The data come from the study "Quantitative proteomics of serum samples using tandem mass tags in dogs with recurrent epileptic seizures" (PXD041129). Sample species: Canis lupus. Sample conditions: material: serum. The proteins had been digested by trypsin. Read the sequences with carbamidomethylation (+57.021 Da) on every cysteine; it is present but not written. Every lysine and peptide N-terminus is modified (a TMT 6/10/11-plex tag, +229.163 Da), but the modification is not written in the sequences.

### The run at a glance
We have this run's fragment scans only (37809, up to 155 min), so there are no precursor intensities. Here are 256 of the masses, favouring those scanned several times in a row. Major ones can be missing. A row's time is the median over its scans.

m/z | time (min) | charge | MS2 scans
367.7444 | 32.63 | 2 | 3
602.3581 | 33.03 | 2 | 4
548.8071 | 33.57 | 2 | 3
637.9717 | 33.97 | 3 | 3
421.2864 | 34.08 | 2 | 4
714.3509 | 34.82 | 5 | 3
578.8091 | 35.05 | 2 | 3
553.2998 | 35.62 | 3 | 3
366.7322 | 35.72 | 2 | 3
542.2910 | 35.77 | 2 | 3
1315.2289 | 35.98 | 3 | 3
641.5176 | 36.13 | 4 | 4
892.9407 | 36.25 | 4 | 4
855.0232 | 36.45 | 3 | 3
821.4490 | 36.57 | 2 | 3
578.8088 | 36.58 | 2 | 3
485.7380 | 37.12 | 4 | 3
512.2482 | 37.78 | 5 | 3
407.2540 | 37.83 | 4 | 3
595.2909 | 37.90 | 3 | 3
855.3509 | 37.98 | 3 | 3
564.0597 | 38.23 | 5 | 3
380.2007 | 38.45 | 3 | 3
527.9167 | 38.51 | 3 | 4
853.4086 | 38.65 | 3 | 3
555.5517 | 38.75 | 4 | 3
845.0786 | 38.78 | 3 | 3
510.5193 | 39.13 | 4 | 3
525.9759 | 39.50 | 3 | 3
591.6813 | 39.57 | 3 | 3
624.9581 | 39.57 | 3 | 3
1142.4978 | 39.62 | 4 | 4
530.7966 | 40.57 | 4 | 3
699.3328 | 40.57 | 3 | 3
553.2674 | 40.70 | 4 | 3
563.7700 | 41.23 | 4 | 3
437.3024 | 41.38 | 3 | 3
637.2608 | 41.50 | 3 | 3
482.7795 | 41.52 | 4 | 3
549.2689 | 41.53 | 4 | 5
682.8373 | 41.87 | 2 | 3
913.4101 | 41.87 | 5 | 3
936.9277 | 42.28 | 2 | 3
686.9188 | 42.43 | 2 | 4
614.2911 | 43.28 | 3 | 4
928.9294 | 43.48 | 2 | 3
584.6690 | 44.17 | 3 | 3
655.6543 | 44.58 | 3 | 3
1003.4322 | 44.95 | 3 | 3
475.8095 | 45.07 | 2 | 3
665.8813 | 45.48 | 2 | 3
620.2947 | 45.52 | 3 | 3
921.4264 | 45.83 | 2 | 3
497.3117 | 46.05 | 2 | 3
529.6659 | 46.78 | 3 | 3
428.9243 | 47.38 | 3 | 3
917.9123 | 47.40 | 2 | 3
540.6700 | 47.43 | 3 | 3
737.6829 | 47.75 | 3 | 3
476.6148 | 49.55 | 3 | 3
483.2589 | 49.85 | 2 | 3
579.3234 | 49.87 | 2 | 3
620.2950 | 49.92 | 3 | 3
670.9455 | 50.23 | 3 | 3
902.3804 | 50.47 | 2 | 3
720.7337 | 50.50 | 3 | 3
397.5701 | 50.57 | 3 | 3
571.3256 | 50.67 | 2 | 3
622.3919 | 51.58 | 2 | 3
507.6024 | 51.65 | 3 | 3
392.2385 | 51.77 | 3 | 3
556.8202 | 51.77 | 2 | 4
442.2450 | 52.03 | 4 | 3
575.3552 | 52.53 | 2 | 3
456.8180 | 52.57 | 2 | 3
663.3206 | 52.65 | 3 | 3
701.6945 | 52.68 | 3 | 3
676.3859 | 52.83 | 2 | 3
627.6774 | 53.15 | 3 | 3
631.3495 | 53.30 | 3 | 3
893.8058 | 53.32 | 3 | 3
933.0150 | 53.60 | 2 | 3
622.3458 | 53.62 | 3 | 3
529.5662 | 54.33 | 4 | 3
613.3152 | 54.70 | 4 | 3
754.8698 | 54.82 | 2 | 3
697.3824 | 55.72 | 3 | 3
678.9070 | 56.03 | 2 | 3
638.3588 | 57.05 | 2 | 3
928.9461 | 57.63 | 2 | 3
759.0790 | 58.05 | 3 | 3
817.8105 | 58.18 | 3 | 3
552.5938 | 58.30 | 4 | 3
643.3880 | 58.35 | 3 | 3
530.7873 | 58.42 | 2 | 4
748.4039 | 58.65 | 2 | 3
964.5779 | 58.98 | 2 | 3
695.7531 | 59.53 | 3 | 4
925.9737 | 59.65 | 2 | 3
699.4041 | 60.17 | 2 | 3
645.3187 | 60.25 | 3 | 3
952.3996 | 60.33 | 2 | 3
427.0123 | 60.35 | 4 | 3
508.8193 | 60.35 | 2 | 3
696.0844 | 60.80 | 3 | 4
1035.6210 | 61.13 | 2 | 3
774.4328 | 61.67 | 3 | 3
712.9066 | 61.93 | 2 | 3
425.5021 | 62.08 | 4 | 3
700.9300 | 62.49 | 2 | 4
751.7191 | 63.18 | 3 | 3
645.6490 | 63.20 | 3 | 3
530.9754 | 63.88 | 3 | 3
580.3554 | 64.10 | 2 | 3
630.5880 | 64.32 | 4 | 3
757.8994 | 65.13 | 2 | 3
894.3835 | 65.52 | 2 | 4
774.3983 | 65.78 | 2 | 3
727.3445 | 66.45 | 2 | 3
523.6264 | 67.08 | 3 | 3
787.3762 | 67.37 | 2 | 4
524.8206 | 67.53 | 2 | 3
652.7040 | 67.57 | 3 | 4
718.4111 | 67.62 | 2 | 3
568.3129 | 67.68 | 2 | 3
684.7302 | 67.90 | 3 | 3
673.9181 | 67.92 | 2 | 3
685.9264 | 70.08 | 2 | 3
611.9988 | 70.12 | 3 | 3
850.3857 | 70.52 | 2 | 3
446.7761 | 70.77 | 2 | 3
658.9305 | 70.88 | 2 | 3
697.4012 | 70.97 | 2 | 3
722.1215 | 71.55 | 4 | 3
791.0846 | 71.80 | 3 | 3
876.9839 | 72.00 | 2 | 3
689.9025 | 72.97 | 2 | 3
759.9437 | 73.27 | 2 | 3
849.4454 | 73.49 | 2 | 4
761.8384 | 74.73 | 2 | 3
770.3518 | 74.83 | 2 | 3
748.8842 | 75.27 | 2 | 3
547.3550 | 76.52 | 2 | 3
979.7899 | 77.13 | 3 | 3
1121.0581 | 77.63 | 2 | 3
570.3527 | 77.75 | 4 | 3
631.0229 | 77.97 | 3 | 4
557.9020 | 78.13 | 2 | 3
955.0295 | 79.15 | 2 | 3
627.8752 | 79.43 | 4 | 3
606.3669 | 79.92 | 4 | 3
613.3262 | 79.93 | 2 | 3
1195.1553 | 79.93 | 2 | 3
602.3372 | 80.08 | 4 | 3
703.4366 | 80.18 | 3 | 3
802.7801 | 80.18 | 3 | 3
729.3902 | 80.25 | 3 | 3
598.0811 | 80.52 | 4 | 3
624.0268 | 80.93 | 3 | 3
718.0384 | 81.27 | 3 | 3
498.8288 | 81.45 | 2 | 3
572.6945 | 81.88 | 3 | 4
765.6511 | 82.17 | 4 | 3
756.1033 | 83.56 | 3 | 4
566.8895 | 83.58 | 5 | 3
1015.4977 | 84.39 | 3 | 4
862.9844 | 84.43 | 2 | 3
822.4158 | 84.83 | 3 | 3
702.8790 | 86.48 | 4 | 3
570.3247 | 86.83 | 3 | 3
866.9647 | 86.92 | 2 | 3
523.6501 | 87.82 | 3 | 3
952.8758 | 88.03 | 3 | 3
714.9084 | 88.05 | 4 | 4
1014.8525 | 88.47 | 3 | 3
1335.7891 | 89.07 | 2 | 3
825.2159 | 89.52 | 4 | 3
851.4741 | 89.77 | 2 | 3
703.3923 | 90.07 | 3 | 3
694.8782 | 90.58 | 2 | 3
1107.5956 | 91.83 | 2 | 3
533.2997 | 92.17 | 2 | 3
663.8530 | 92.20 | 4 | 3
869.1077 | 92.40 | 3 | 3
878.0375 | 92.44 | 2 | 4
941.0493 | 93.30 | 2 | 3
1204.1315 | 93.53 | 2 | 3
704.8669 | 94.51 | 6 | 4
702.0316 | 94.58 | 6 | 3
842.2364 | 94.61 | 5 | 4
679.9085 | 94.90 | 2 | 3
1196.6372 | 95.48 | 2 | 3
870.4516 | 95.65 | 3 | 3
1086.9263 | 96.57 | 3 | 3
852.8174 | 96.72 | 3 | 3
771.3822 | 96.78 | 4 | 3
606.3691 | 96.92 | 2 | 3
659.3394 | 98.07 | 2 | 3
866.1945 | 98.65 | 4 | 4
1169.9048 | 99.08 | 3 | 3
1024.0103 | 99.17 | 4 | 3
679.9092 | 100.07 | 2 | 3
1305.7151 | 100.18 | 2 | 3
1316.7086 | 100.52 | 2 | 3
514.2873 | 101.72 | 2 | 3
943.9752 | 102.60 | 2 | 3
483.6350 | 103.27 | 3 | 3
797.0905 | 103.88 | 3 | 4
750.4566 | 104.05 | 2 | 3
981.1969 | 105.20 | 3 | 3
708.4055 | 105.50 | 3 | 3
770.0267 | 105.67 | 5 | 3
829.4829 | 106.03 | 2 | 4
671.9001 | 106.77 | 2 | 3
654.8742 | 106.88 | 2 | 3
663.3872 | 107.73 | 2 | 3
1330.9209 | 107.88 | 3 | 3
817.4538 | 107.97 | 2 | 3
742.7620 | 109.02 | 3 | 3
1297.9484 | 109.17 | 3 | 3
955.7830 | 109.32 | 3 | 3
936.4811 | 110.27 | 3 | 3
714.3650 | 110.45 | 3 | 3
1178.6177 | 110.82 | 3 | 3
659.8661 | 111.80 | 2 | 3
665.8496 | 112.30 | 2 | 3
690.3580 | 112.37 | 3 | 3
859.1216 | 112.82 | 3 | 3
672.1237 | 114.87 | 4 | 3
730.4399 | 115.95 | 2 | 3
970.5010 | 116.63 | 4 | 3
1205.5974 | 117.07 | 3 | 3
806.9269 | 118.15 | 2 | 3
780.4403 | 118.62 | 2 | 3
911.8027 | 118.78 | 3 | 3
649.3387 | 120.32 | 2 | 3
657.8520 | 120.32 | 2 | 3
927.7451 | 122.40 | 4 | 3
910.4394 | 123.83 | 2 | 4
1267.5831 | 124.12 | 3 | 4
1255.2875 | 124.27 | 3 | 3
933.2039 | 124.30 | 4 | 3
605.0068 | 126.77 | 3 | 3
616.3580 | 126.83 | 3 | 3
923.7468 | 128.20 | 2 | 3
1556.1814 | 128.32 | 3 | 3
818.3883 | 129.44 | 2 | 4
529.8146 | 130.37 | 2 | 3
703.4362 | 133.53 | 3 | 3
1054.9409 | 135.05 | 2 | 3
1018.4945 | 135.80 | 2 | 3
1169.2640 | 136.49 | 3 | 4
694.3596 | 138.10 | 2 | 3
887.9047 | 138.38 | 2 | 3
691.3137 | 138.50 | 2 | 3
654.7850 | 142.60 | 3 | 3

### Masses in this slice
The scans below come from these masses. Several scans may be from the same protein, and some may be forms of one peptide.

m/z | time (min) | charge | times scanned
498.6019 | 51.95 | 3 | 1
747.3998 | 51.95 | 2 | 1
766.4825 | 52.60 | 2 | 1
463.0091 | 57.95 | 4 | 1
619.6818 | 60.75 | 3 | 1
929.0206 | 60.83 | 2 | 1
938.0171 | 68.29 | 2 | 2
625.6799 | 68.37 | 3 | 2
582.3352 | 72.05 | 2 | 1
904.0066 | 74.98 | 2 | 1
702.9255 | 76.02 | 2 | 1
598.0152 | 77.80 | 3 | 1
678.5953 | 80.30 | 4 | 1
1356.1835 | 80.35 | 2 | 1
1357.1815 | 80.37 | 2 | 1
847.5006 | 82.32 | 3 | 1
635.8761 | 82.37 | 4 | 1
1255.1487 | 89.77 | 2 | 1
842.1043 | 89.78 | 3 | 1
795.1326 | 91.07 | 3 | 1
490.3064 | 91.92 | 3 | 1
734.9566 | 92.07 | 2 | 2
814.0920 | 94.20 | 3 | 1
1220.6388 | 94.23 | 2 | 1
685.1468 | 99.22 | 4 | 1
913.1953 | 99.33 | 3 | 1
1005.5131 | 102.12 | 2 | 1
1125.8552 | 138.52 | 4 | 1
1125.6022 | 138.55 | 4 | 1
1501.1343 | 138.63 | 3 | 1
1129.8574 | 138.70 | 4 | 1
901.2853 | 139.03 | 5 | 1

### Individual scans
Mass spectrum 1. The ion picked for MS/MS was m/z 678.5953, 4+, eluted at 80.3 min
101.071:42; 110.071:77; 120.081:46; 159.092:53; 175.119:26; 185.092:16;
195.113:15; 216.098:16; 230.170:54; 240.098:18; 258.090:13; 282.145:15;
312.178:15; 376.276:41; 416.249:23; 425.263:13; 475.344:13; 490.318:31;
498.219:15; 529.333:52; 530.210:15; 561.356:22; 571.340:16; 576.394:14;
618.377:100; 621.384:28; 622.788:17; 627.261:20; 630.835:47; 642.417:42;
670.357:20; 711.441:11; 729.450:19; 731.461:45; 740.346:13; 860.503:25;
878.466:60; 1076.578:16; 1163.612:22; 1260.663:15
Top hit: WLLSQQQADGSFQDPCPVLHR
Certainty: 90%
Protein: C4a anaphylatoxin (LOC481722, A0A8P0PB17)
Fragment annotation: {"101.071": "imm(Q)", "110.071": "imm(H)", "120.081": "imm(F)", "159.092": "imm(W)", "175.119": "y1", "216.098": "internal-SQ", "230.170": "whole tag", "258.090": "internal-PC", "312.178": "y2", "416.249": "b1", "425.263": "y3", "529.333": "b2", "621.384": "y5", "642.417": "b3", "711.441": "b4-H2O", "729.450": "b4", "878.466": "y7"}

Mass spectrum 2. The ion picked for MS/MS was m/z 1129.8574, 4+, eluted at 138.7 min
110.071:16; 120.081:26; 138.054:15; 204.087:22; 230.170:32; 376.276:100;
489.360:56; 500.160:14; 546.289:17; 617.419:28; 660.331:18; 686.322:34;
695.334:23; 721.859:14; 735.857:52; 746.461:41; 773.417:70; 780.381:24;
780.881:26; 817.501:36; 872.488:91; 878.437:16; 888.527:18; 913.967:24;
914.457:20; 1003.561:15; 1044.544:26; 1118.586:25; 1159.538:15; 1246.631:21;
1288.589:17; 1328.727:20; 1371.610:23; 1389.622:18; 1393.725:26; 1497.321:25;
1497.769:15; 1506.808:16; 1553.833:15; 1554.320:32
Top hit: GMQGGLVGDDETVALTAFVVIALQH[Oxidation]GLAIFQDDAAEQLK at M+1
Certainty: 90%
Protein: C4a anaphylatoxin (LOC481722, A0A8P0PB17)
Fragment annotation: {"110.071": "imm(H)", "120.081": "imm(F)", "230.170": "whole tag", "376.276": "y1", "489.360": "y2", "546.289": "b3", "617.419": "y3", "660.331": "b5", "746.461": "y4", "773.417": "b6", "817.501": "y5", "872.488": "b7", "888.527": "y6", "1003.561": "y7", "1044.544": "b9", "1118.586": "y8", "1246.631": "y9", "1288.589": "b11", "1393.725": "y10", "1506.808": "y11"}

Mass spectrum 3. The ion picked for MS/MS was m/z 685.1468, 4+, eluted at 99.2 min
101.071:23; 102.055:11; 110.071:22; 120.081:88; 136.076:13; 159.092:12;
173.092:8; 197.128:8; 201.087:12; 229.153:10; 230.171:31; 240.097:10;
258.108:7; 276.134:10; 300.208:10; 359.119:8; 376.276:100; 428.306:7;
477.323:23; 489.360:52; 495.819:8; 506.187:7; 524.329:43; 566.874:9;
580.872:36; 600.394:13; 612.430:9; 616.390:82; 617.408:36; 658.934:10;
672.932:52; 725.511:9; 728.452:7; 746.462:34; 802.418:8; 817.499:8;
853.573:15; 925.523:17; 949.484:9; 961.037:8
Top hit: VVIALQHGLAIFQDDAAEQLK
Certainty: 99%
Protein: C4a anaphylatoxin (LOC481722, A0A8P0PB17)
Fragment annotation: {"101.071": "imm(Q)", "102.055": "imm(E)", "110.071": "imm(H)", "120.081": "imm(F)", "173.092": "internal-AE-CO", "201.087": "internal-AE", "230.171": "whole tag", "240.097": "internal-EQ-H2O", "258.108": "internal-EQ", "276.134": "internal-FQ", "359.119": "internal-QDD", "376.276": "y1", "428.306": "b2", "489.360": "y2", "495.819": "b7^2", "506.187": "internal-FQDD", "524.329": "b8^2", "580.872": "b9^2", "600.394": "y3-NH3", "612.430": "b4", "616.390": "b10^2", "672.932": "b11^2", "725.511": "b5", "728.452": "y4-H2O", "746.462": "y4", "817.499": "y5", "853.573": "b6", "925.523": "b15^2", "961.037": "b16^2"}

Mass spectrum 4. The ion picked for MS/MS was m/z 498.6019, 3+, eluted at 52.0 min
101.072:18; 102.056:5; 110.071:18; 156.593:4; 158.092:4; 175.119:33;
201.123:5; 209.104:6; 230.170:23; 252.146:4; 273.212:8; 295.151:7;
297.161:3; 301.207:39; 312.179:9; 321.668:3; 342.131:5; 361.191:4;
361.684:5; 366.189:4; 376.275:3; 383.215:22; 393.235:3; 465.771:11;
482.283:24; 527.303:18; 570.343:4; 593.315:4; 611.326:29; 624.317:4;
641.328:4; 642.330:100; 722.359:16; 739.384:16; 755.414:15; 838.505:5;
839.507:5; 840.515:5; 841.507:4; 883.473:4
Top hit: APEDLQEVAHR
Certainty: 99%
Protein: C4a anaphylatoxin (LOC481722, A0A8P0PB17)
Fragment annotation: {"101.072": "imm(Q)", "102.056": "imm(E)", "110.071": "imm(H)", "156.593": "y2^2", "158.092": "y1-NH3", "175.119": "y1", "209.104": "internal-AH", "230.170": "whole tag", "273.212": "a1", "295.151": "y2-NH3", "297.161": "y5-H2O^2", "301.207": "b1", "312.179": "y2", "342.131": "internal-PED", "361.191": "y6-H2O^2", "361.684": "y6-NH3^2", "366.189": "y3-NH3", "383.215": "y3", "482.283": "y4", "527.303": "b3", "593.315": "y5-H2O", "611.326": "y5", "624.317": "b4-H2O", "642.330": "b4", "722.359": "y6-NH3", "739.384": "y6", "755.414": "b5", "883.473": "b6"}

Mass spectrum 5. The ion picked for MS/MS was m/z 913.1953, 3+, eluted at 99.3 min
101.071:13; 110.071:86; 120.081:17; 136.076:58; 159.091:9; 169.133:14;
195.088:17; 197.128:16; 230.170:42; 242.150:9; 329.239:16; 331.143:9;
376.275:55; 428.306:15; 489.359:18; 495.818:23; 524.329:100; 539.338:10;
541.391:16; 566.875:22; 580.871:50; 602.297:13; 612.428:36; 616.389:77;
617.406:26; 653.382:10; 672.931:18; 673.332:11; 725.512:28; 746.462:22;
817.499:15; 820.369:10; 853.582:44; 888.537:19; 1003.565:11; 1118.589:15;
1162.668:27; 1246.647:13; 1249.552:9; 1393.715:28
The same neutral mass as scan 3, in a different charge state and at about the same time. The peaks in common include scan 3's b8^2, b9^2, b10^2, b11^2, y1, y2, y4 and y5.
Top hit: VVIALQHGLAIFQDDAAEQLK
Certainty: 99%
Protein: C4a anaphylatoxin (LOC481722, A0A8P0PB17)
Fragment annotation: {"101.071": "imm(Q)", "110.071": "imm(H)", "120.081": "imm(F)", "195.088": "internal-HG", "230.170": "whole tag", "242.150": "internal-LQ", "329.239": "b1", "376.275": "y1", "428.306": "b2", "489.359": "y2", "495.818": "b7^2", "524.329": "b8^2", "541.391": "b3", "580.871": "b9^2", "612.428": "b4", "616.389": "b10^2", "672.931": "b11^2", "725.512": "b5", "746.462": "y4", "817.499": "y5", "888.537": "y6", "1003.565": "y7", "1118.589": "y8", "1246.647": "y9", "1393.715": "y10"}

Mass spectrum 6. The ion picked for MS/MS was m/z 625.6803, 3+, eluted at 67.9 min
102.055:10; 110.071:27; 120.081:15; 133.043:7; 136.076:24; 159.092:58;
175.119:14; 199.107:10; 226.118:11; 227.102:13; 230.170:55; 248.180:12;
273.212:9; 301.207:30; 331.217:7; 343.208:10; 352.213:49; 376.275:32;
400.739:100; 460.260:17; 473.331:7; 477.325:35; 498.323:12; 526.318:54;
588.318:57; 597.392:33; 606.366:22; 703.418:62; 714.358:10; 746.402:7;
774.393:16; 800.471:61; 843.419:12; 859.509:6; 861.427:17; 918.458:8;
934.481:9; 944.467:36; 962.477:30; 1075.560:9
Top hit: TEQWSTLPPETK
Certainty: 99%
Protein: C4a anaphylatoxin (LOC481722, A0A8P0PB17)
Fragment annotation: {"102.055": "imm(E)", "159.092": "imm(W)", "199.107": "internal-PE-CO", "227.102": "internal-PE", "230.170": "whole tag", "331.217": "b1", "343.208": "y4-H2O^2", "352.213": "y4^2", "376.275": "y1", "400.739": "y5^2", "460.260": "b2", "477.325": "y2", "588.318": "b3", "606.366": "y3", "703.418": "y4", "746.402": "a4", "774.393": "b4", "800.471": "y5", "843.419": "b5-H2O", "861.427": "b5", "934.481": "a6", "944.467": "b6-H2O", "962.477": "b6", "1075.560": "b7"}

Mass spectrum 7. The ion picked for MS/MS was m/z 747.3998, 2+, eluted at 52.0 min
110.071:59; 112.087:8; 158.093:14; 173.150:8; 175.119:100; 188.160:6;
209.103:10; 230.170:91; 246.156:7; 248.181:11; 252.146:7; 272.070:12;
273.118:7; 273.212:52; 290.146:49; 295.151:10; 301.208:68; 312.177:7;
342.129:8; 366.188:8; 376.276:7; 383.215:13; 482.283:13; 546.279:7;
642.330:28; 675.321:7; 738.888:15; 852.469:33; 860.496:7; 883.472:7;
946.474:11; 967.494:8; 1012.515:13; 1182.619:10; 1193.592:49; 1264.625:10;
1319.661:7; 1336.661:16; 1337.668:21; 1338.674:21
Same neutral mass as scan 4, in a different charge state and at about the same time. Shared peaks include that scan's b1, b4, b6, y1, y2, y3 and y4.
Top hit: APEDLQEVAHR
Certainty: 99%
Protein: C4a anaphylatoxin (LOC481722, A0A8P0PB17)
Fragment annotation: {"110.071": "imm(H)", "112.087": "imm(R-NH3)", "158.093": "y1-NH3", "175.119": "y1", "209.103": "internal-AH", "230.170": "whole tag", "273.212": "a1", "295.151": "y2-NH3", "301.208": "b1", "312.177": "y2", "342.129": "internal-PED", "366.188": "y3-NH3", "383.215": "y3", "482.283": "y4", "642.330": "b4", "738.888": "p-NH3^2", "852.469": "y7", "883.472": "b6", "967.494": "y8", "1012.515": "b7", "1182.619": "b9", "1193.592": "y10"}

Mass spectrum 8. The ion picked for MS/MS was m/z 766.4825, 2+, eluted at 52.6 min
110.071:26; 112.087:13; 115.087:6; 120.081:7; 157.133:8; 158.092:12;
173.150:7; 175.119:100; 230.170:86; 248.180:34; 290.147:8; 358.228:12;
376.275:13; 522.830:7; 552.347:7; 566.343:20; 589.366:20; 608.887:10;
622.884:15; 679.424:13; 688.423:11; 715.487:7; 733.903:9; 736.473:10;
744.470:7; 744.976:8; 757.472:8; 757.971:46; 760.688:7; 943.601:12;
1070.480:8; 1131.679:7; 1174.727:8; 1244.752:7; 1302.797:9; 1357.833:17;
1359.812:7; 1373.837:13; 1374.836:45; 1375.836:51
Top hit: QKVETSILR
Certainty: 99%
Protein: C4a anaphylatoxin (LOC481722, A0A8P0PB17)
Fragment annotation: {"112.087": "imm(R-NH3)", "158.092": "y1-NH3", "175.119": "y1", "230.170": "whole tag", "358.228": "b1", "522.830": "b5^2", "566.343": "b6^2", "589.366": "y5", "622.884": "b7^2", "679.424": "b8^2", "715.487": "b2", "757.472": "p-H2O^2", "757.971": "p-NH3^2", "943.601": "b4", "1131.679": "b6", "1174.727": "y8", "1244.752": "b7", "1357.833": "b8"}

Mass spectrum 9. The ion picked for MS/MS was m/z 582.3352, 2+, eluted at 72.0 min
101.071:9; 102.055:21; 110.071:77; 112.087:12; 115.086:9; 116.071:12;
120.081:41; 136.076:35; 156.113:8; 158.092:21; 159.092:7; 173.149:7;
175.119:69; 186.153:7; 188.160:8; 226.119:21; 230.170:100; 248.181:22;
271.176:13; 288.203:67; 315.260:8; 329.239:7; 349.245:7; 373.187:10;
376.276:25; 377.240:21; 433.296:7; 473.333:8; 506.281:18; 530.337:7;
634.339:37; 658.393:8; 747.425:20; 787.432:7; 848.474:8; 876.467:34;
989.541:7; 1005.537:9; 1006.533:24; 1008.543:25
Top hit: FEQLELR
Certainty: 99%
Protein: C4a anaphylatoxin (LOC481722, A0A8P0PB17)
Fragment annotation: {"101.071": "imm(Q)", "102.055": "imm(E)", "112.087": "imm(R-NH3)", "120.081": "imm(F)", "158.092": "y1-NH3", "175.119": "y1", "230.170": "whole tag", "271.176": "y2-NH3", "288.203": "y2", "349.245": "a1", "377.240": "b1", "506.281": "b2", "634.339": "b3", "658.393": "y5", "747.425": "b4", "787.432": "y6", "848.474": "a5", "876.467": "b5"}

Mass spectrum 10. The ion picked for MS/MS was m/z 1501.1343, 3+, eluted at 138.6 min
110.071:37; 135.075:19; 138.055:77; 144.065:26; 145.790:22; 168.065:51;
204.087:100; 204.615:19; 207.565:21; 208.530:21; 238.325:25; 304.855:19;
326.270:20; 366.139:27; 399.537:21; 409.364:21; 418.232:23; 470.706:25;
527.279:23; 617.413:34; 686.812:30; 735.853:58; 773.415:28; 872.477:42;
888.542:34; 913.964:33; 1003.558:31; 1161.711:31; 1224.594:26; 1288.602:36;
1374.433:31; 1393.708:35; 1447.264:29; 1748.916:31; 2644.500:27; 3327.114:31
Top hit: GMQGGLVGDDETVALTAFVVIALQHGLAIFQDDAAEQLK at M+2
Certainty: 60%
Protein: C4a anaphylatoxin (LOC481722, A0A8P0PB17), if the peptide is right
Fragment annotation: {"110.071": "imm(H)", "418.232": "b2", "617.413": "y3", "773.415": "b6", "872.477": "b7", "888.542": "y6", "1003.558": "y7", "1288.602": "b11", "1393.708": "y10", "1748.916": "b32^2"}

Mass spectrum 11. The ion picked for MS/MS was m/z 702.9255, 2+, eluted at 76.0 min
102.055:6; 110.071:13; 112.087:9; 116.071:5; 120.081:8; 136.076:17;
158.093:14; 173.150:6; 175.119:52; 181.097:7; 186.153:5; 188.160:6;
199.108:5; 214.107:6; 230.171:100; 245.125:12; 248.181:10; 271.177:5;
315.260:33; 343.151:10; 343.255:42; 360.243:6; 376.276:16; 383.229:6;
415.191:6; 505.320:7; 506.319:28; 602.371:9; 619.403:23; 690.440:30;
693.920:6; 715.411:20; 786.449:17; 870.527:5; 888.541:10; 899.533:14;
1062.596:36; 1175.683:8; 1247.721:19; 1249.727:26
Top hit: IYLAPTLAASR
Certainty: 99%
Protein: C4a anaphylatoxin (LOC481722, A0A8P0PB17)
Fragment annotation: {"112.087": "imm(R-NH3)", "136.076": "imm(Y)", "158.093": "y1-NH3", "175.119": "y1", "181.097": "internal-PT-H2O", "199.108": "internal-PT", "230.171": "whole tag", "245.125": "y2-NH3", "315.260": "a1", "343.255": "b1", "383.229": "internal-LAPT", "506.319": "b2", "619.403": "b3", "690.440": "b4", "693.920": "p-H2O^2", "715.411": "y7", "786.449": "y8", "870.527": "b6-H2O", "888.541": "b6", "899.533": "y9", "1062.596": "y10"}

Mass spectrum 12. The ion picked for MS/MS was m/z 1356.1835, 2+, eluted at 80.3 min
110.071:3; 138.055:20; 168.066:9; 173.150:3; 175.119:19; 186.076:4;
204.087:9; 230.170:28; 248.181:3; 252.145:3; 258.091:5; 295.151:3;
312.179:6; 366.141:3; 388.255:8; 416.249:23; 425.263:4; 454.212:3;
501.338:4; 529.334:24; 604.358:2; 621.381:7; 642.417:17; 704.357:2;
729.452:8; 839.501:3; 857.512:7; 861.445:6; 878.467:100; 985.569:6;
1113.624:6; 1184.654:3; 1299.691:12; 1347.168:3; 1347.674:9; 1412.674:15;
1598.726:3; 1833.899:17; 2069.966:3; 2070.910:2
Same neutral mass as scan 1, at another charge and at about the same time. Recurring here: scan 1's b2, b3, b4, y1, y2, y3, y5 and y7.
Top hit: WLLSQQQADGSFQDPCPVLHR
Certainty: 99%
Protein: C4a anaphylatoxin (LOC481722, A0A8P0PB17)
Fragment annotation: {"110.071": "imm(H)", "175.119": "y1", "230.170": "whole tag", "258.091": "internal-PC", "295.151": "y2-NH3", "312.179": "y2", "388.255": "a1", "416.249": "b1", "425.263": "y3", "454.212": "internal-PCPV", "501.338": "a2", "529.334": "b2", "604.358": "y5-NH3", "621.381": "y5", "642.417": "b3", "704.357": "internal-PCPVLH", "729.452": "b4", "839.501": "b5-H2O", "857.512": "b5", "861.445": "y7-NH3", "878.467": "y7", "985.569": "b6", "1113.624": "b7", "1184.654": "b8", "1299.691": "b9", "1347.168": "p-H2O^2", "1347.674": "p-NH3^2", "1412.674": "y12", "1598.726": "y14", "1833.899": "b14", "2069.966": "y18"}

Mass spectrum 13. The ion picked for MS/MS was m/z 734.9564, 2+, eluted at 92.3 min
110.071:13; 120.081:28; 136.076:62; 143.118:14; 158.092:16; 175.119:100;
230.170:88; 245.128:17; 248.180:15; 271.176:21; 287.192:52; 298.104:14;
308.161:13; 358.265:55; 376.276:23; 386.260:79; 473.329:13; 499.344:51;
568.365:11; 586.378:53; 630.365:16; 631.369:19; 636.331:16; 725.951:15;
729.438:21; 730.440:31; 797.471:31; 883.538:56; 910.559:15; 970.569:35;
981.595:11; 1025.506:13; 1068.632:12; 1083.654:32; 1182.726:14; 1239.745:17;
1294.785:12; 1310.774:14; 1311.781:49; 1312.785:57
Top hit: GVLSPGGLASLLR
Certainty: 99%
Protein: C4a anaphylatoxin (LOC481722, A0A8P0PB17)
Fragment annotation: {"158.092": "y1-NH3", "175.119": "y1", "230.170": "whole tag", "271.176": "y2-NH3", "287.192": "b1", "358.265": "a2", "386.260": "b2", "499.344": "b3", "568.365": "b4-H2O", "586.378": "b4", "725.951": "p-H2O^2", "797.471": "b7", "883.538": "y9", "910.559": "b8", "970.569": "y10", "981.595": "b9", "1068.632": "b10", "1083.654": "y11", "1182.726": "y12", "1294.785": "b12"}

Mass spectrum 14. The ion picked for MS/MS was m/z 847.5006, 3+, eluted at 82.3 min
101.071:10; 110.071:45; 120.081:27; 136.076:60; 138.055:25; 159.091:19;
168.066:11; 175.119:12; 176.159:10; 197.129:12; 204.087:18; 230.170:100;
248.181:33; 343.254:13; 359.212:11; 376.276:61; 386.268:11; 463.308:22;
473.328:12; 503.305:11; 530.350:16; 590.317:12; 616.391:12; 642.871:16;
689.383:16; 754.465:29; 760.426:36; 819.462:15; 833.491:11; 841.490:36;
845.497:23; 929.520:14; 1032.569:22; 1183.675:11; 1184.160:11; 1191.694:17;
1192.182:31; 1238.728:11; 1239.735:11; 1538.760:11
Top hit: RFEQLELRPVLYNYLK at M+1
Certainty: 60%
Protein: C4a anaphylatoxin (LOC481722, A0A8P0PB17), if the peptide is right
Fragment annotation: {"101.071": "imm(Q)", "120.081": "imm(F)", "136.076": "imm(Y)", "230.170": "whole tag", "376.276": "y1", "386.268": "b1", "642.871": "b8-NH3^2", "754.465": "y10^2", "841.490": "p-NH3^3", "929.520": "y5", "1032.569": "b6", "1238.728": "y8", "1239.735": "y8 M+1"}

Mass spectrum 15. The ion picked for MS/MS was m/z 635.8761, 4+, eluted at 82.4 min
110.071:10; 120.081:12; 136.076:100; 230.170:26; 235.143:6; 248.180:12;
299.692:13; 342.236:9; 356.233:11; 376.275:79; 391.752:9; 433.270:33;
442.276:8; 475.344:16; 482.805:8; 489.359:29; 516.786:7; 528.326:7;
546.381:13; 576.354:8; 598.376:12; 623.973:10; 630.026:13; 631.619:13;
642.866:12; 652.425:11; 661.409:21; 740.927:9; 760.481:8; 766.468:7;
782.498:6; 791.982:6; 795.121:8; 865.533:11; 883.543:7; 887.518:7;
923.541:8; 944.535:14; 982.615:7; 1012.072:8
Top hit: RFEQLELRPVLYNYLK at M+1
Certainty: 85%
Protein: C4a anaphylatoxin (LOC481722, A0A8P0PB17)
Fragment annotation: {"120.081": "imm(F)", "136.076": "imm(Y)", "230.170": "whole tag", "376.275": "y1", "489.359": "y2", "516.786": "b6^2", "630.026": "b13^3", "642.866": "b8-NH3^2", "652.425": "y3", "740.927": "b10-NH3^2", "766.468": "y4", "887.518": "b12^2", "944.535": "b13^2"}

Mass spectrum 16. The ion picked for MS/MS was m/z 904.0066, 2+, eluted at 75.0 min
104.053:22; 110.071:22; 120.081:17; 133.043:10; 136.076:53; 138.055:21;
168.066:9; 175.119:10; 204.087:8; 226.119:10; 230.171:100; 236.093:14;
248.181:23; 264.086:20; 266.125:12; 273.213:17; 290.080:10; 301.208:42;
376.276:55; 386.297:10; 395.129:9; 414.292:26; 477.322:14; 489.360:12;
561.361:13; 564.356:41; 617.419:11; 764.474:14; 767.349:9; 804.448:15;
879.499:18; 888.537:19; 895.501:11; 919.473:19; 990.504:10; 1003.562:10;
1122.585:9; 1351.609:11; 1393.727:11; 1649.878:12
Compared with scan 5, the neutral mass is about 930.57 Da lighter. Recurring here: that scan's y1, y2, y6, y7 and y10.
Top hit: AIFQDDAAEQLK
Certainty: 99%
Protein: C4a anaphylatoxin (LOC481722, A0A8P0PB17)
Fragment annotation: {"120.081": "imm(F)", "230.171": "whole tag", "273.213": "a1", "301.208": "b1", "376.276": "y1", "386.297": "a2", "414.292": "b2", "489.360": "y2", "561.361": "b3", "617.419": "y3", "804.448": "b5", "888.537": "y6", "895.501": "p-NH3^2", "919.473": "b6", "990.504": "b7", "1003.562": "y7", "1393.727": "y10"}

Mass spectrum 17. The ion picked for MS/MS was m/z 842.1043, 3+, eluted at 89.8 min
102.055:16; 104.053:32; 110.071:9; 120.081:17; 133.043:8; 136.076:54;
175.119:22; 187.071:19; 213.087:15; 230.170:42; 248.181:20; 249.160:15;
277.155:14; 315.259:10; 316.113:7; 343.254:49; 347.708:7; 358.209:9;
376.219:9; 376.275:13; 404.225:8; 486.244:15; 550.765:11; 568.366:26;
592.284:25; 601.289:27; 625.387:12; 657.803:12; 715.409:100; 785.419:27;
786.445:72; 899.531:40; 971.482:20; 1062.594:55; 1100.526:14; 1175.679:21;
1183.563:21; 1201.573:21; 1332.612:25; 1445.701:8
Top hit: LPQGCGEQ[Deamidated]TM[Oxidation]IYLAPTLAASR at M+1
Certainty: 90%
Protein: C4a anaphylatoxin (LOC481722, A0A8P0PB17)
Fragment annotation: {"102.055": "imm(E)", "104.053": "imm(M)", "133.043": "imm(C(cam))", "136.076": "imm(Y)", "175.119": "y1", "187.071": "internal-GE", "230.170": "whole tag", "249.160": "internal-IY-CO", "277.155": "internal-IY", "315.259": "a1", "316.113": "internal-GEQ[Deamidated]", "343.254": "b1", "358.209": "y7^2", "404.225": "y4", "568.366": "b3", "625.387": "b4", "715.409": "y7", "785.419": "b5", "786.445": "y8", "899.531": "y9", "971.482": "b7", "1062.594": "y10", "1100.526": "b8", "1175.679": "y11", "1183.563": "b9-H2O", "1201.573": "b9"}

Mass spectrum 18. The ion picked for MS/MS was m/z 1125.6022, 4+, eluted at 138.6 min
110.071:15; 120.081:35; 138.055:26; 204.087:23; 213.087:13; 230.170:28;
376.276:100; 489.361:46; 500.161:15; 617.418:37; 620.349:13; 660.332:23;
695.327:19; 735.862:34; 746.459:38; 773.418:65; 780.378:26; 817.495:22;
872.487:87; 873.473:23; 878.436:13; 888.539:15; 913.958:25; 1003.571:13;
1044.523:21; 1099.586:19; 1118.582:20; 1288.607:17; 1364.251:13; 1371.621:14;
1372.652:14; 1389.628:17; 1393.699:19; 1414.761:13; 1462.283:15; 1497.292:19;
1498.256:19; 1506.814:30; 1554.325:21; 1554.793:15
Compared with scan 5, the neutral mass is about 1761.82 Da heavier. Shared peaks include that scan's y1, y2, y4, y5, y6, y7, y8 and y10. Shifted by that mass, divided by the ion's charge: that scan's b10^2 to 1497.292 (b28^2 here).
Top hit: GMQGGLVGDDETVALTAFVVIALQHGLAIFQDDAAEQLK
Certainty: 90%
Protein: C4a anaphylatoxin (LOC481722, A0A8P0PB17)
Fragment annotation: {"110.071": "imm(H)", "120.081": "imm(F)", "230.170": "whole tag", "376.276": "y1", "489.361": "y2", "617.418": "y3", "660.332": "b5", "746.459": "y4", "773.418": "b6", "817.495": "y5", "872.487": "b7", "888.539": "y6", "1003.571": "y7", "1044.523": "b9", "1118.582": "y8", "1288.607": "b11", "1371.621": "b12-H2O", "1372.652": "b12-NH3", "1389.628": "b12", "1393.699": "y10", "1462.283": "y25-NH3^2", "1497.292": "b28^2", "1506.814": "y11"}

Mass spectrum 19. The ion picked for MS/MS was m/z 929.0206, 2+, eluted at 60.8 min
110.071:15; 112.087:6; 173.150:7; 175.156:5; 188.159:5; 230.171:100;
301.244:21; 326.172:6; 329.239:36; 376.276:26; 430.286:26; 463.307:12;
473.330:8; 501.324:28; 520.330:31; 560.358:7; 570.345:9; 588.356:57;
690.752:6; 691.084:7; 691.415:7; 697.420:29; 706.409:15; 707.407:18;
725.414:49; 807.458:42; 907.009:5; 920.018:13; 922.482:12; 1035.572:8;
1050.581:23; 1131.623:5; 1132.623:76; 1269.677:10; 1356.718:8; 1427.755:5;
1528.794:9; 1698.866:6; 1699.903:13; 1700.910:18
Top hit: VTASHPLDTWGSK
Certainty: 99%
Protein: C4a anaphylatoxin (LOC481722, A0A8P0PB17)
Fragment annotation: {"110.071": "imm(H)", "230.171": "whole tag", "301.244": "a1", "326.172": "internal-PLD", "329.239": "b1", "376.276": "y1", "430.286": "b2", "463.307": "y2", "473.330": "a3", "501.324": "b3", "520.330": "y3", "560.358": "a4", "570.345": "b4-H2O", "588.356": "b4", "697.420": "a5", "706.409": "y4", "707.407": "b5-H2O", "725.414": "b5", "807.458": "y5", "920.018": "p-H2O^2", "922.482": "y6", "1035.572": "y7", "1050.581": "b8", "1132.623": "y8", "1269.677": "y9", "1356.718": "y10", "1427.755": "y11", "1528.794": "y12"}

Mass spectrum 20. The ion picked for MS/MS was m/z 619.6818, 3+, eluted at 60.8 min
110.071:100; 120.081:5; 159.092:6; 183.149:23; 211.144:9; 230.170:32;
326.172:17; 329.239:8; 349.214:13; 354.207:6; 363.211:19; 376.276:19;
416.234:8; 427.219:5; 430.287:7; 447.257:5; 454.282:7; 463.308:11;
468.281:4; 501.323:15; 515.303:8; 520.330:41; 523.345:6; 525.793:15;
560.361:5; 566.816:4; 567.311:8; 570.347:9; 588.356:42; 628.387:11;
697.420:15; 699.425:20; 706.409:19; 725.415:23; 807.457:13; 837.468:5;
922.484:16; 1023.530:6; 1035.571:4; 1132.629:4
Same neutral mass as scan 19, in a different charge state and at about the same time. Recurring here: scan 19's y1, y2, y3, y4, y5, y6, y7 and y8.
Top hit: VTASHPLDTWGSK
Certainty: 99%
Protein: C4a anaphylatoxin (LOC481722, A0A8P0PB17)
Fragment annotation: {"110.071": "imm(H)", "159.092": "imm(W)", "183.149": "internal-PL-CO", "211.144": "internal-PL", "230.170": "whole tag", "326.172": "internal-PLD", "329.239": "b1", "354.207": "b5-H2O^2", "363.211": "b5^2", "376.276": "y1", "427.219": "internal-PLDT", "430.287": "b2", "463.308": "y2", "468.281": "b7^2", "501.323": "b3", "520.330": "y3", "525.793": "b8^2", "560.361": "a4", "566.816": "y8^2", "567.311": "b9-H2O^2", "570.347": "b4-H2O", "588.356": "b4", "697.420": "a5", "706.409": "y4", "725.415": "b5", "807.457": "y5", "922.484": "y6", "1035.571": "y7", "1132.629": "y8"}
Looks chimeric with: ADVLAHGEGQEFK (3+), giving b2 416.234, b3 515.303, y2 523.345, b4 628.387, b5 699.425, y5 837.468, y7 1023.530

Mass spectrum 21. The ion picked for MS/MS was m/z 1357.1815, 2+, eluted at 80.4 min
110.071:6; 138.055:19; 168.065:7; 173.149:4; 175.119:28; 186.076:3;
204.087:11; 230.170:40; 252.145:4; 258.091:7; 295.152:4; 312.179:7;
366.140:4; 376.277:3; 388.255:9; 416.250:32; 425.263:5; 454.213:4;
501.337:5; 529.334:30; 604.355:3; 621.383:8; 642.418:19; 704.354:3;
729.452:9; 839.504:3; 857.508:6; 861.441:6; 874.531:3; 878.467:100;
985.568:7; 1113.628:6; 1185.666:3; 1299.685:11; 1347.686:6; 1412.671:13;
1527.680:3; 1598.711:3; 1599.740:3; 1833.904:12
Top hit: WLLSQQQADGSFQDPCPVLHR at M+2
Certainty: 99%
Protein: C4a anaphylatoxin (LOC481722, A0A8P0PB17)
Fragment annotation: {"110.071": "imm(H)", "175.119": "y1", "230.170": "whole tag", "258.091": "internal-PC", "295.152": "y2-NH3", "312.179": "y2", "388.255": "a1", "416.250": "b1", "425.263": "y3", "454.213": "internal-PCPV", "501.337": "a2", "529.334": "b2", "604.355": "y5-NH3", "621.383": "y5", "642.418": "b3", "704.354": "internal-PCPVLH", "729.452": "b4", "839.504": "b5-H2O", "857.508": "b5", "861.441": "y7-NH3", "878.467": "y7", "985.568": "b6", "1113.628": "b7", "1299.685": "b9", "1412.671": "y12", "1833.904": "b14"}

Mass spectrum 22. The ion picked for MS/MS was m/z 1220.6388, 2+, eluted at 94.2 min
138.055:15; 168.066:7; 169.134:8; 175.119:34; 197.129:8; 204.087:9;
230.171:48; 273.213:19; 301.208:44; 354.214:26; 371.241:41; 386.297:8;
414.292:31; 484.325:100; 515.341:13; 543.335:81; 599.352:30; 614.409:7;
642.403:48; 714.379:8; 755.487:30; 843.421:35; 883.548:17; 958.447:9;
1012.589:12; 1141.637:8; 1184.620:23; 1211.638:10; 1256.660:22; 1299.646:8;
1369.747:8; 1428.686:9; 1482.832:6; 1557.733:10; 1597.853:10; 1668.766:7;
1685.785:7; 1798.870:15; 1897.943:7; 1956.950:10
Top hit: ALEVLQEEDLIDEDDIPVR
Certainty: 99%
Protein: C4a anaphylatoxin (LOC481722, A0A8P0PB17)
Fragment annotation: {"169.134": "internal-PV-CO", "175.119": "y1", "197.129": "internal-PV", "230.171": "whole tag", "273.213": "a1", "301.208": "b1", "354.214": "y3-NH3", "371.241": "y3", "386.297": "a2", "414.292": "b2", "484.325": "y4", "515.341": "a3", "543.335": "b3", "599.352": "y5", "614.409": "a4", "642.403": "b4", "714.379": "y6", "755.487": "b5", "843.421": "y7", "883.548": "b6", "958.447": "y8", "1012.589": "b7", "1141.637": "b8", "1184.620": "y10", "1211.638": "p-H2O^2", "1256.660": "b9", "1299.646": "y11", "1369.747": "b10", "1428.686": "y12", "1482.832": "b11", "1557.733": "y13", "1597.853": "b12", "1668.766": "y14-NH3", "1685.785": "y14", "1798.870": "y15", "1897.943": "y16", "1956.950": "b15"}

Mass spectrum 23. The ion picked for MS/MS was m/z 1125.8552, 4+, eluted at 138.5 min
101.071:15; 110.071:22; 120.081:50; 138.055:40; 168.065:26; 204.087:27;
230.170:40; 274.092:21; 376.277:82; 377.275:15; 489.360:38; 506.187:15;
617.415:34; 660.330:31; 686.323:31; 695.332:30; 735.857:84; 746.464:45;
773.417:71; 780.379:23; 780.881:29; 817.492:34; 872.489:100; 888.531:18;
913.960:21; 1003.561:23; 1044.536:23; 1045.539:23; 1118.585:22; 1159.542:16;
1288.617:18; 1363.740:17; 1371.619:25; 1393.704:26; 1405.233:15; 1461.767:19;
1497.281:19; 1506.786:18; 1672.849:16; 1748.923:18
Top hit: GMQGGLVGDDETVALTAFVVIALQHGLAIFQDDAAEQLK at M+1
Certainty: 99%
Protein: C4a anaphylatoxin (LOC481722, A0A8P0PB17)
Fragment annotation: {"101.071": "imm(Q)", "110.071": "imm(H)", "120.081": "imm(F)", "230.170": "whole tag", "376.277": "y1", "489.360": "y2", "506.187": "internal-FQDD", "617.415": "y3", "660.330": "b5", "746.464": "y4", "773.417": "b6", "817.492": "y5", "872.489": "b7", "888.531": "y6", "1003.561": "y7", "1044.536": "b9", "1045.539": "b9 M+1", "1118.585": "y8", "1159.542": "b10", "1288.617": "b11", "1363.740": "y23^2", "1371.619": "b12-H2O", "1393.704": "y10", "1405.233": "b26^2", "1461.767": "b27^2", "1497.281": "b28^2", "1506.786": "y11", "1672.849": "b15", "1748.923": "b32^2"}

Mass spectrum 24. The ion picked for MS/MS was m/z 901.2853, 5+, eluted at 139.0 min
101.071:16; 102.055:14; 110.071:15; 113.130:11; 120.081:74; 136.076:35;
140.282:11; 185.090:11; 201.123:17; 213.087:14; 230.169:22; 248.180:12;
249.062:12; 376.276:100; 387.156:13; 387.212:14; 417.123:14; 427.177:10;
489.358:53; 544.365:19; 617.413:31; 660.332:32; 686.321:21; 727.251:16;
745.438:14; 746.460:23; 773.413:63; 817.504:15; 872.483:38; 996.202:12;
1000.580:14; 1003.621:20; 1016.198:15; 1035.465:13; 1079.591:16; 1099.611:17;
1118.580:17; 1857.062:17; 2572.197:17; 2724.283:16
Top hit: GMQGGLVGDDETVALTAFVVIALQHGLAIFQDDAAEQLK at M+3
Certainty: 55%
Protein: C4a anaphylatoxin (LOC481722, A0A8P0PB17), if the peptide is right
Fragment annotation: {"101.071": "imm(Q)", "102.055": "imm(E)", "110.071": "imm(H)", "120.081": "imm(F)", "201.123": "internal-TV", "230.169": "whole tag", "376.276": "y1", "417.123": "internal-GDDE", "489.358": "y2", "617.413": "y3", "660.332": "b5", "746.460": "y4", "773.413": "b6", "817.504": "y5", "872.483": "b7", "1118.580": "y8"}

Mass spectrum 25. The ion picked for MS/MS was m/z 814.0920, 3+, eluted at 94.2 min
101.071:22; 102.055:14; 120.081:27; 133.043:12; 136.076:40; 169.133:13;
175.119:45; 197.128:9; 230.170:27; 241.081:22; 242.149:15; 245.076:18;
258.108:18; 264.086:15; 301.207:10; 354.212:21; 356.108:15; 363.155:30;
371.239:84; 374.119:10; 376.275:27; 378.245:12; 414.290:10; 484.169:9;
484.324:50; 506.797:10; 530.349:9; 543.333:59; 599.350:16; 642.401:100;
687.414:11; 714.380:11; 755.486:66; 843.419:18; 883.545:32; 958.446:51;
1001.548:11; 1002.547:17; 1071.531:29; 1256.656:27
The same neutral mass as scan 22, at another charge and at about the same time. Shared peaks include scan 22's b9, y1, y3, y4, y5, y6, y7 and y8.
Top hit: ALEVLQEEDLIDEDDIPVR
Certainty: 99%
Protein: C4a anaphylatoxin (LOC481722, A0A8P0PB17)
Fragment annotation: {"101.071": "imm(Q)", "102.055": "imm(E)", "169.133": "internal-PV-CO", "175.119": "y1", "197.128": "internal-PV", "230.170": "whole tag", "242.149": "internal-LQ", "245.076": "internal-ED", "258.108": "internal-QE", "301.207": "b1", "354.212": "y3-NH3", "356.108": "internal-EED-H2O", "371.239": "y3", "374.119": "internal-EED", "414.290": "b2", "484.324": "y4", "543.333": "b3", "599.350": "y5", "642.401": "b4", "714.380": "y6", "755.486": "b5", "843.419": "y7", "883.545": "b6", "958.446": "y8", "1071.531": "y9", "1256.656": "b9"}

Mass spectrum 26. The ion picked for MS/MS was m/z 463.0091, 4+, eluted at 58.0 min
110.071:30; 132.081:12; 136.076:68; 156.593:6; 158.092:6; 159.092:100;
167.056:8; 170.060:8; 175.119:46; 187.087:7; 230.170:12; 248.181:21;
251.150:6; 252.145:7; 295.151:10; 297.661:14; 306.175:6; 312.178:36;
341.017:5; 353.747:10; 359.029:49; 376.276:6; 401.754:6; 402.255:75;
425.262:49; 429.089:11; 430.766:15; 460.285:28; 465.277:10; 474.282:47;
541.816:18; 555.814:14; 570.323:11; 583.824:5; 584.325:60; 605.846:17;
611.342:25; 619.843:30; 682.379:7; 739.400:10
Top hit: KTN[Deamidated]GSYGAWLHR
Certainty: 98%
Protein: C4a anaphylatoxin (LOC481722, A0A8P0PB17)
Fragment annotation: {"110.071": "imm(H)", "136.076": "imm(Y)", "156.593": "y2^2", "158.092": "y1-NH3", "159.092": "imm(W)", "175.119": "y1", "230.170": "whole tag", "251.150": "internal-LH", "295.151": "y2-NH3", "297.661": "y4-NH3^2", "306.175": "y4^2", "312.178": "y2", "402.255": "b3^2", "425.262": "y3", "430.766": "b4^2", "465.277": "b5-H2O^2", "474.282": "b5^2", "555.814": "b6^2", "584.325": "b7^2", "611.342": "y4", "619.843": "b8^2", "682.379": "y5", "739.400": "y6"}

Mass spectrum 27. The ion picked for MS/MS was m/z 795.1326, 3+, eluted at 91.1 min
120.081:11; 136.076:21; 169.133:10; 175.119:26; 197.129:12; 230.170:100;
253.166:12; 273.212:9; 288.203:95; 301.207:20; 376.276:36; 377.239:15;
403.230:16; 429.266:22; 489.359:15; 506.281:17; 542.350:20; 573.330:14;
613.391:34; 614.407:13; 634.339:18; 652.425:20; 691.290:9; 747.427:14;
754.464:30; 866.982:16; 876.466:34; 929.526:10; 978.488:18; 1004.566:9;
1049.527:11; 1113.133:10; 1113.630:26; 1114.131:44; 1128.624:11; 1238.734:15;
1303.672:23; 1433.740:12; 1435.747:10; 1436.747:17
Against scan 9, the neutral mass is about 1219.72 Da heavier. Shared peaks include scan 9's b1, b2, b3, b4 and b5.
Top hit: FEQLELRPVLYNYLK
Certainty: 99%
Protein: C4a anaphylatoxin (LOC481722, A0A8P0PB17)
Fragment annotation: {"120.081": "imm(F)", "136.076": "imm(Y)", "230.170": "whole tag", "376.276": "y1", "377.239": "b1", "489.359": "y2", "506.281": "b2", "573.330": "b7^2", "634.339": "b3", "652.425": "y3", "747.427": "b4", "754.464": "y10^2", "876.466": "b5", "929.526": "y5", "1004.566": "b14^2", "1128.624": "b7-NH3", "1238.734": "y8"}

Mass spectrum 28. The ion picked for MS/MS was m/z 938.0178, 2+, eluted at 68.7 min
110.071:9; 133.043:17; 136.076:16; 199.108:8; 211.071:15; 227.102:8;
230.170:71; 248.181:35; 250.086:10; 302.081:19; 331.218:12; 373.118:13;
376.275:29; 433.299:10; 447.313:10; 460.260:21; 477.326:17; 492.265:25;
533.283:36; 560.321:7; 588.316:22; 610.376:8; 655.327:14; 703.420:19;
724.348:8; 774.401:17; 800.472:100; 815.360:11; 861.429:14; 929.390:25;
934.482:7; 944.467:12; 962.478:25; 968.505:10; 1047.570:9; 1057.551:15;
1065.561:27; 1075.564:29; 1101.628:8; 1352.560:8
The same neutral mass as scan 6, in a different charge state. Recurring here: scan 6's b4, b5, b6, b7, y1, y2, y4 and y5.
Top hit: TEQWSTLPPETK
Certainty: 99%
Protein: C4a anaphylatoxin (LOC481722, A0A8P0PB17)
Fragment annotation: {"199.108": "internal-PE-CO", "227.102": "internal-PE", "230.170": "whole tag", "331.218": "b1", "376.275": "y1", "460.260": "b2", "477.326": "y2", "560.321": "a3", "588.316": "b3", "703.420": "y4", "774.401": "b4", "800.472": "y5", "861.429": "b5", "934.482": "a6", "944.467": "b6-H2O", "962.478": "b6", "1047.570": "a7", "1057.551": "b7-H2O", "1075.564": "b7", "1101.628": "y8"}

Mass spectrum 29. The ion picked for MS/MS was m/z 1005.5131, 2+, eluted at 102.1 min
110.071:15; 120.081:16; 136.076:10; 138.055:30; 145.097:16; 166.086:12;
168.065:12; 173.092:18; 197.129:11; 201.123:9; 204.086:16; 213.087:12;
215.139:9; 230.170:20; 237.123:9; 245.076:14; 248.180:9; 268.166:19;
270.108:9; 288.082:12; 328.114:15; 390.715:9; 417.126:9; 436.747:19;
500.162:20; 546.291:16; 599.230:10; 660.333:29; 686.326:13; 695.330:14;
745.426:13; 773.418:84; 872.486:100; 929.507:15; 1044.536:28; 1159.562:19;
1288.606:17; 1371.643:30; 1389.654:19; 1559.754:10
Against scan 18, this peptide measures about 2489.37 Da lighter. Shared peaks include that scan's b5, b6, b7, b9, b11 and b12.
Top hit: GMQGGLVGDDETVALTAF
Certainty: 90%
Protein: C4a anaphylatoxin (LOC481722, A0A8P0PB17)
Fragment annotation: {"120.081": "imm(F)", "145.097": "internal-TA-CO", "166.086": "y1", "173.092": "internal-TA", "197.129": "internal-LT-H2O", "201.123": "internal-TV", "215.139": "internal-LT", "230.170": "whole tag", "237.123": "y2", "245.076": "internal-DE", "288.082": "internal-GDD", "417.126": "internal-GDDE", "546.291": "b3", "660.333": "b5", "745.426": "a6", "773.418": "b6", "872.486": "b7", "929.507": "b8", "1044.536": "b9", "1159.562": "b10", "1288.606": "b11", "1371.643": "b12-H2O", "1389.654": "b12", "1559.754": "b14"}

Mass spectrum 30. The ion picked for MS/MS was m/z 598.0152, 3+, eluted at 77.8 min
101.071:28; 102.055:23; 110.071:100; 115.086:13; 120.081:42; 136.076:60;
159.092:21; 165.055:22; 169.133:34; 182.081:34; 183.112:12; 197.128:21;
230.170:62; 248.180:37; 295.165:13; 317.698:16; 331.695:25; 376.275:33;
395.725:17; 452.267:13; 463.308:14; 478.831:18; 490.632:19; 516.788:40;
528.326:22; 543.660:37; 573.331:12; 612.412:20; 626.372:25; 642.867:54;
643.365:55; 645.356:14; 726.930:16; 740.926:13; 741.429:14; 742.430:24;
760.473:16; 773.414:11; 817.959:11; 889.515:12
Top hit: RFEQLELRPVLY
Certainty: 99%
Protein: C4a anaphylatoxin (LOC481722, A0A8P0PB17)
Fragment annotation: {"101.071": "imm(Q)", "102.055": "imm(E)", "120.081": "imm(F)", "136.076": "imm(Y)", "182.081": "y1", "230.170": "whole tag", "295.165": "y2", "331.695": "b3^2", "395.725": "b4^2", "452.267": "b5^2", "516.788": "b6^2", "573.331": "b7^2", "642.867": "b8-NH3^2", "643.365": "b8-NH3^2 M+1", "645.356": "b3-NH3", "740.926": "b10-NH3^2", "741.429": "b10-NH3^2 M+1", "760.473": "y6", "773.414": "b4-NH3", "889.515": "y7"}

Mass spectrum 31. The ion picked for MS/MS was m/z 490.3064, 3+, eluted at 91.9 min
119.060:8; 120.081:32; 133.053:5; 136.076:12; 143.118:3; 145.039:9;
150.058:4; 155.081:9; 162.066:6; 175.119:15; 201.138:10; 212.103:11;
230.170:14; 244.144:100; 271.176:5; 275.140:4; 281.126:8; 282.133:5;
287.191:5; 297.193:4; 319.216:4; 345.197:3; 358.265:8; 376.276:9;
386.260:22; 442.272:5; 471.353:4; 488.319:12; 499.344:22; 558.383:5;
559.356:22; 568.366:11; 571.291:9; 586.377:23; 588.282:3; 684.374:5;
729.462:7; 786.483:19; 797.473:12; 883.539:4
Same neutral mass as scan 13, in a different charge state and at about the same time. The peaks in common include scan 13's b1, b2, b3, b4, b7, y1 and y9.
Top hit: GVLSPGGLASLLR
Certainty: 99%
Protein: C4a anaphylatoxin (LOC481722, A0A8P0PB17)
Fragment annotation: {"155.081": "internal-PG", "175.119": "y1", "212.103": "internal-PGG", "230.170": "whole tag", "271.176": "y2-NH3", "287.191": "b1", "358.265": "a2", "386.260": "b2", "442.272": "y9^2", "471.353": "a3", "488.319": "y4", "499.344": "b3", "558.383": "a4", "559.356": "y5", "568.366": "b4-H2O", "586.377": "b4", "729.462": "y7", "786.483": "y8", "797.473": "b7", "883.539": "y9"}

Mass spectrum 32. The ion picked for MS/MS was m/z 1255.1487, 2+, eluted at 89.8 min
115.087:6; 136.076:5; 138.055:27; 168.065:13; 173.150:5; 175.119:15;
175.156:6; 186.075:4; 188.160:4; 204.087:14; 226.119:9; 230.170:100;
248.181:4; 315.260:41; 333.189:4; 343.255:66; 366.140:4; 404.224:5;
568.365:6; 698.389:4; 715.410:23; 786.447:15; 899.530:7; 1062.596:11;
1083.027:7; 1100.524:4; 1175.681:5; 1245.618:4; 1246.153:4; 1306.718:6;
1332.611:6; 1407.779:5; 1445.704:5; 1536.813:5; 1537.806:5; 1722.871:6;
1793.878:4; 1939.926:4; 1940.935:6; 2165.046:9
Top hit: LPQGCGEQ[Deamidated]TMIYLAPTLAASR at M+2
Certainty: 90%
Protein: C4a anaphylatoxin (LOC481722, A0A8P0PB17)
Fragment annotation: {"136.076": "imm(Y)", "175.119": "y1", "226.119": "internal-PQ", "230.170": "whole tag", "315.260": "a1", "333.189": "y3", "343.255": "b1", "404.224": "y4", "568.365": "b3", "698.389": "y7-NH3", "715.410": "y7", "786.447": "y8", "899.530": "y9", "1062.596": "y10", "1083.027": "y20^2", "1100.524": "b8", "1175.681": "y11", "1306.718": "y12", "1332.611": "b10", "1407.779": "y13", "1445.704": "b11", "1536.813": "y14", "1537.806": "y14 M+1", "1722.871": "y16", "1939.926": "y18", "1940.935": "y18 M+1", "2165.046": "y20"}

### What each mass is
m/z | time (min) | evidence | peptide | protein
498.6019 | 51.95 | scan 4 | APEDLQEVAHR | C4a anaphylatoxin (A0A8P0PB17)
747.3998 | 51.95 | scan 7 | APEDLQEVAHR | C4a anaphylatoxin (A0A8P0PB17)
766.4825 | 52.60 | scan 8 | QKVETSILR | C4a anaphylatoxin (A0A8P0PB17)
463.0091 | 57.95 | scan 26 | KTN[Deamidated]GSYGAWLHR | C4a anaphylatoxin (A0A8P0PB17)
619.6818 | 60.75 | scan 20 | VTASHPLDTWGSK | C4a anaphylatoxin (A0A8P0PB17)
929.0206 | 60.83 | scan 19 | VTASHPLDTWGSK | C4a anaphylatoxin (A0A8P0PB17)
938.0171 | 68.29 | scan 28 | TEQWSTLPPETK | C4a anaphylatoxin (A0A8P0PB17)
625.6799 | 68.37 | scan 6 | TEQWSTLPPETK | C4a anaphylatoxin (A0A8P0PB17)
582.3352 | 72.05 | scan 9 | FEQLELR | C4a anaphylatoxin (A0A8P0PB17)
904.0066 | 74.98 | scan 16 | AIFQDDAAEQLK | C4a anaphylatoxin (A0A8P0PB17)
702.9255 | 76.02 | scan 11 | IYLAPTLAASR | C4a anaphylatoxin (A0A8P0PB17)
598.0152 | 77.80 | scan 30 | RFEQLELRPVLY | C4a anaphylatoxin (A0A8P0PB17)
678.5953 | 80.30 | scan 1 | WLLSQQQADGSFQDPCPVLHR | C4a anaphylatoxin (A0A8P0PB17)
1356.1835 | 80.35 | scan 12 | WLLSQQQADGSFQDPCPVLHR | C4a anaphylatoxin (A0A8P0PB17)
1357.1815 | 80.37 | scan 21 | WLLSQQQADGSFQDPCPVLHR at M+2 | C4a anaphylatoxin (A0A8P0PB17)
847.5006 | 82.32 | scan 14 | RFEQLELRPVLYNYLK at M+1 (uncertain) | C4a anaphylatoxin (A0A8P0PB17), if the peptide is right
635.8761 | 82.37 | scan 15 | RFEQLELRPVLYNYLK at M+1 | C4a anaphylatoxin (A0A8P0PB17)
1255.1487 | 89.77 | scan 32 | LPQGCGEQ[Deamidated]TMIYLAPTLAASR at M+2 | C4a anaphylatoxin (A0A8P0PB17)
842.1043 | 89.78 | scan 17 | LPQGCGEQ[Deamidated]TM[Oxidation]IYLAPTLAASR at M+1 | C4a anaphylatoxin (A0A8P0PB17)
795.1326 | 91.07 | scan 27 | FEQLELRPVLYNYLK | C4a anaphylatoxin (A0A8P0PB17)
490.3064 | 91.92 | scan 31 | GVLSPGGLASLLR | C4a anaphylatoxin (A0A8P0PB17)
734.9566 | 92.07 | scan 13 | GVLSPGGLASLLR | C4a anaphylatoxin (A0A8P0PB17)
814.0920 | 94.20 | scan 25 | ALEVLQEEDLIDEDDIPVR | C4a anaphylatoxin (A0A8P0PB17)
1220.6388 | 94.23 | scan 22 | ALEVLQEEDLIDEDDIPVR | C4a anaphylatoxin (A0A8P0PB17)
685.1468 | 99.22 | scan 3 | VVIALQHGLAIFQDDAAEQLK | C4a anaphylatoxin (A0A8P0PB17)
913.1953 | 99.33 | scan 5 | VVIALQHGLAIFQDDAAEQLK | C4a anaphylatoxin (A0A8P0PB17)
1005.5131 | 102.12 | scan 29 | GMQGGLVGDDETVALTAF | C4a anaphylatoxin (A0A8P0PB17)
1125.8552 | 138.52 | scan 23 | GMQGGLVGDDETVALTAFVVIALQHGLAIFQDDAAEQLK at M+1 | C4a anaphylatoxin (A0A8P0PB17)
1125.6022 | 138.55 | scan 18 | GMQGGLVGDDETVALTAFVVIALQHGLAIFQDDAAEQLK | C4a anaphylatoxin (A0A8P0PB17)
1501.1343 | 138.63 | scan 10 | GMQGGLVGDDETVALTAFVVIALQHGLAIFQDDAAEQLK at M+2 (uncertain) | C4a anaphylatoxin (A0A8P0PB17), if the peptide is right
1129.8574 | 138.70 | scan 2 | GMQGGLVGDDETVALTAFVVIALQH[Oxidation]GLAIFQDDAAEQLK at M+1 | C4a anaphylatoxin (A0A8P0PB17)
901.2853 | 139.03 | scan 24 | GMQGGLVGDDETVALTAFVVIALQHGLAIFQDDAAEQLK at M+3 (uncertain) | C4a anaphylatoxin (A0A8P0PB17), if the peptide is right

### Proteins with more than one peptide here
- Scans 1, 2, 3, 4, 5, 6, 7, 8, 9, 11, 12, 13, 15, 16, 17, 18, 19, 20, 21, 22, 23, 25, 26, 27, 28, 29, 30, 31 and 32: 18 peptides of C4a anaphylatoxin (LOC481722, A0A8P0PB17). These scans cover residues 911-929, 999-1014, 1134-1180, 1185-1196, 1215-1226, 1260-1328 and 1359-1369 of its 1898 residues. Scans 10, 14 and 24 may belong here too.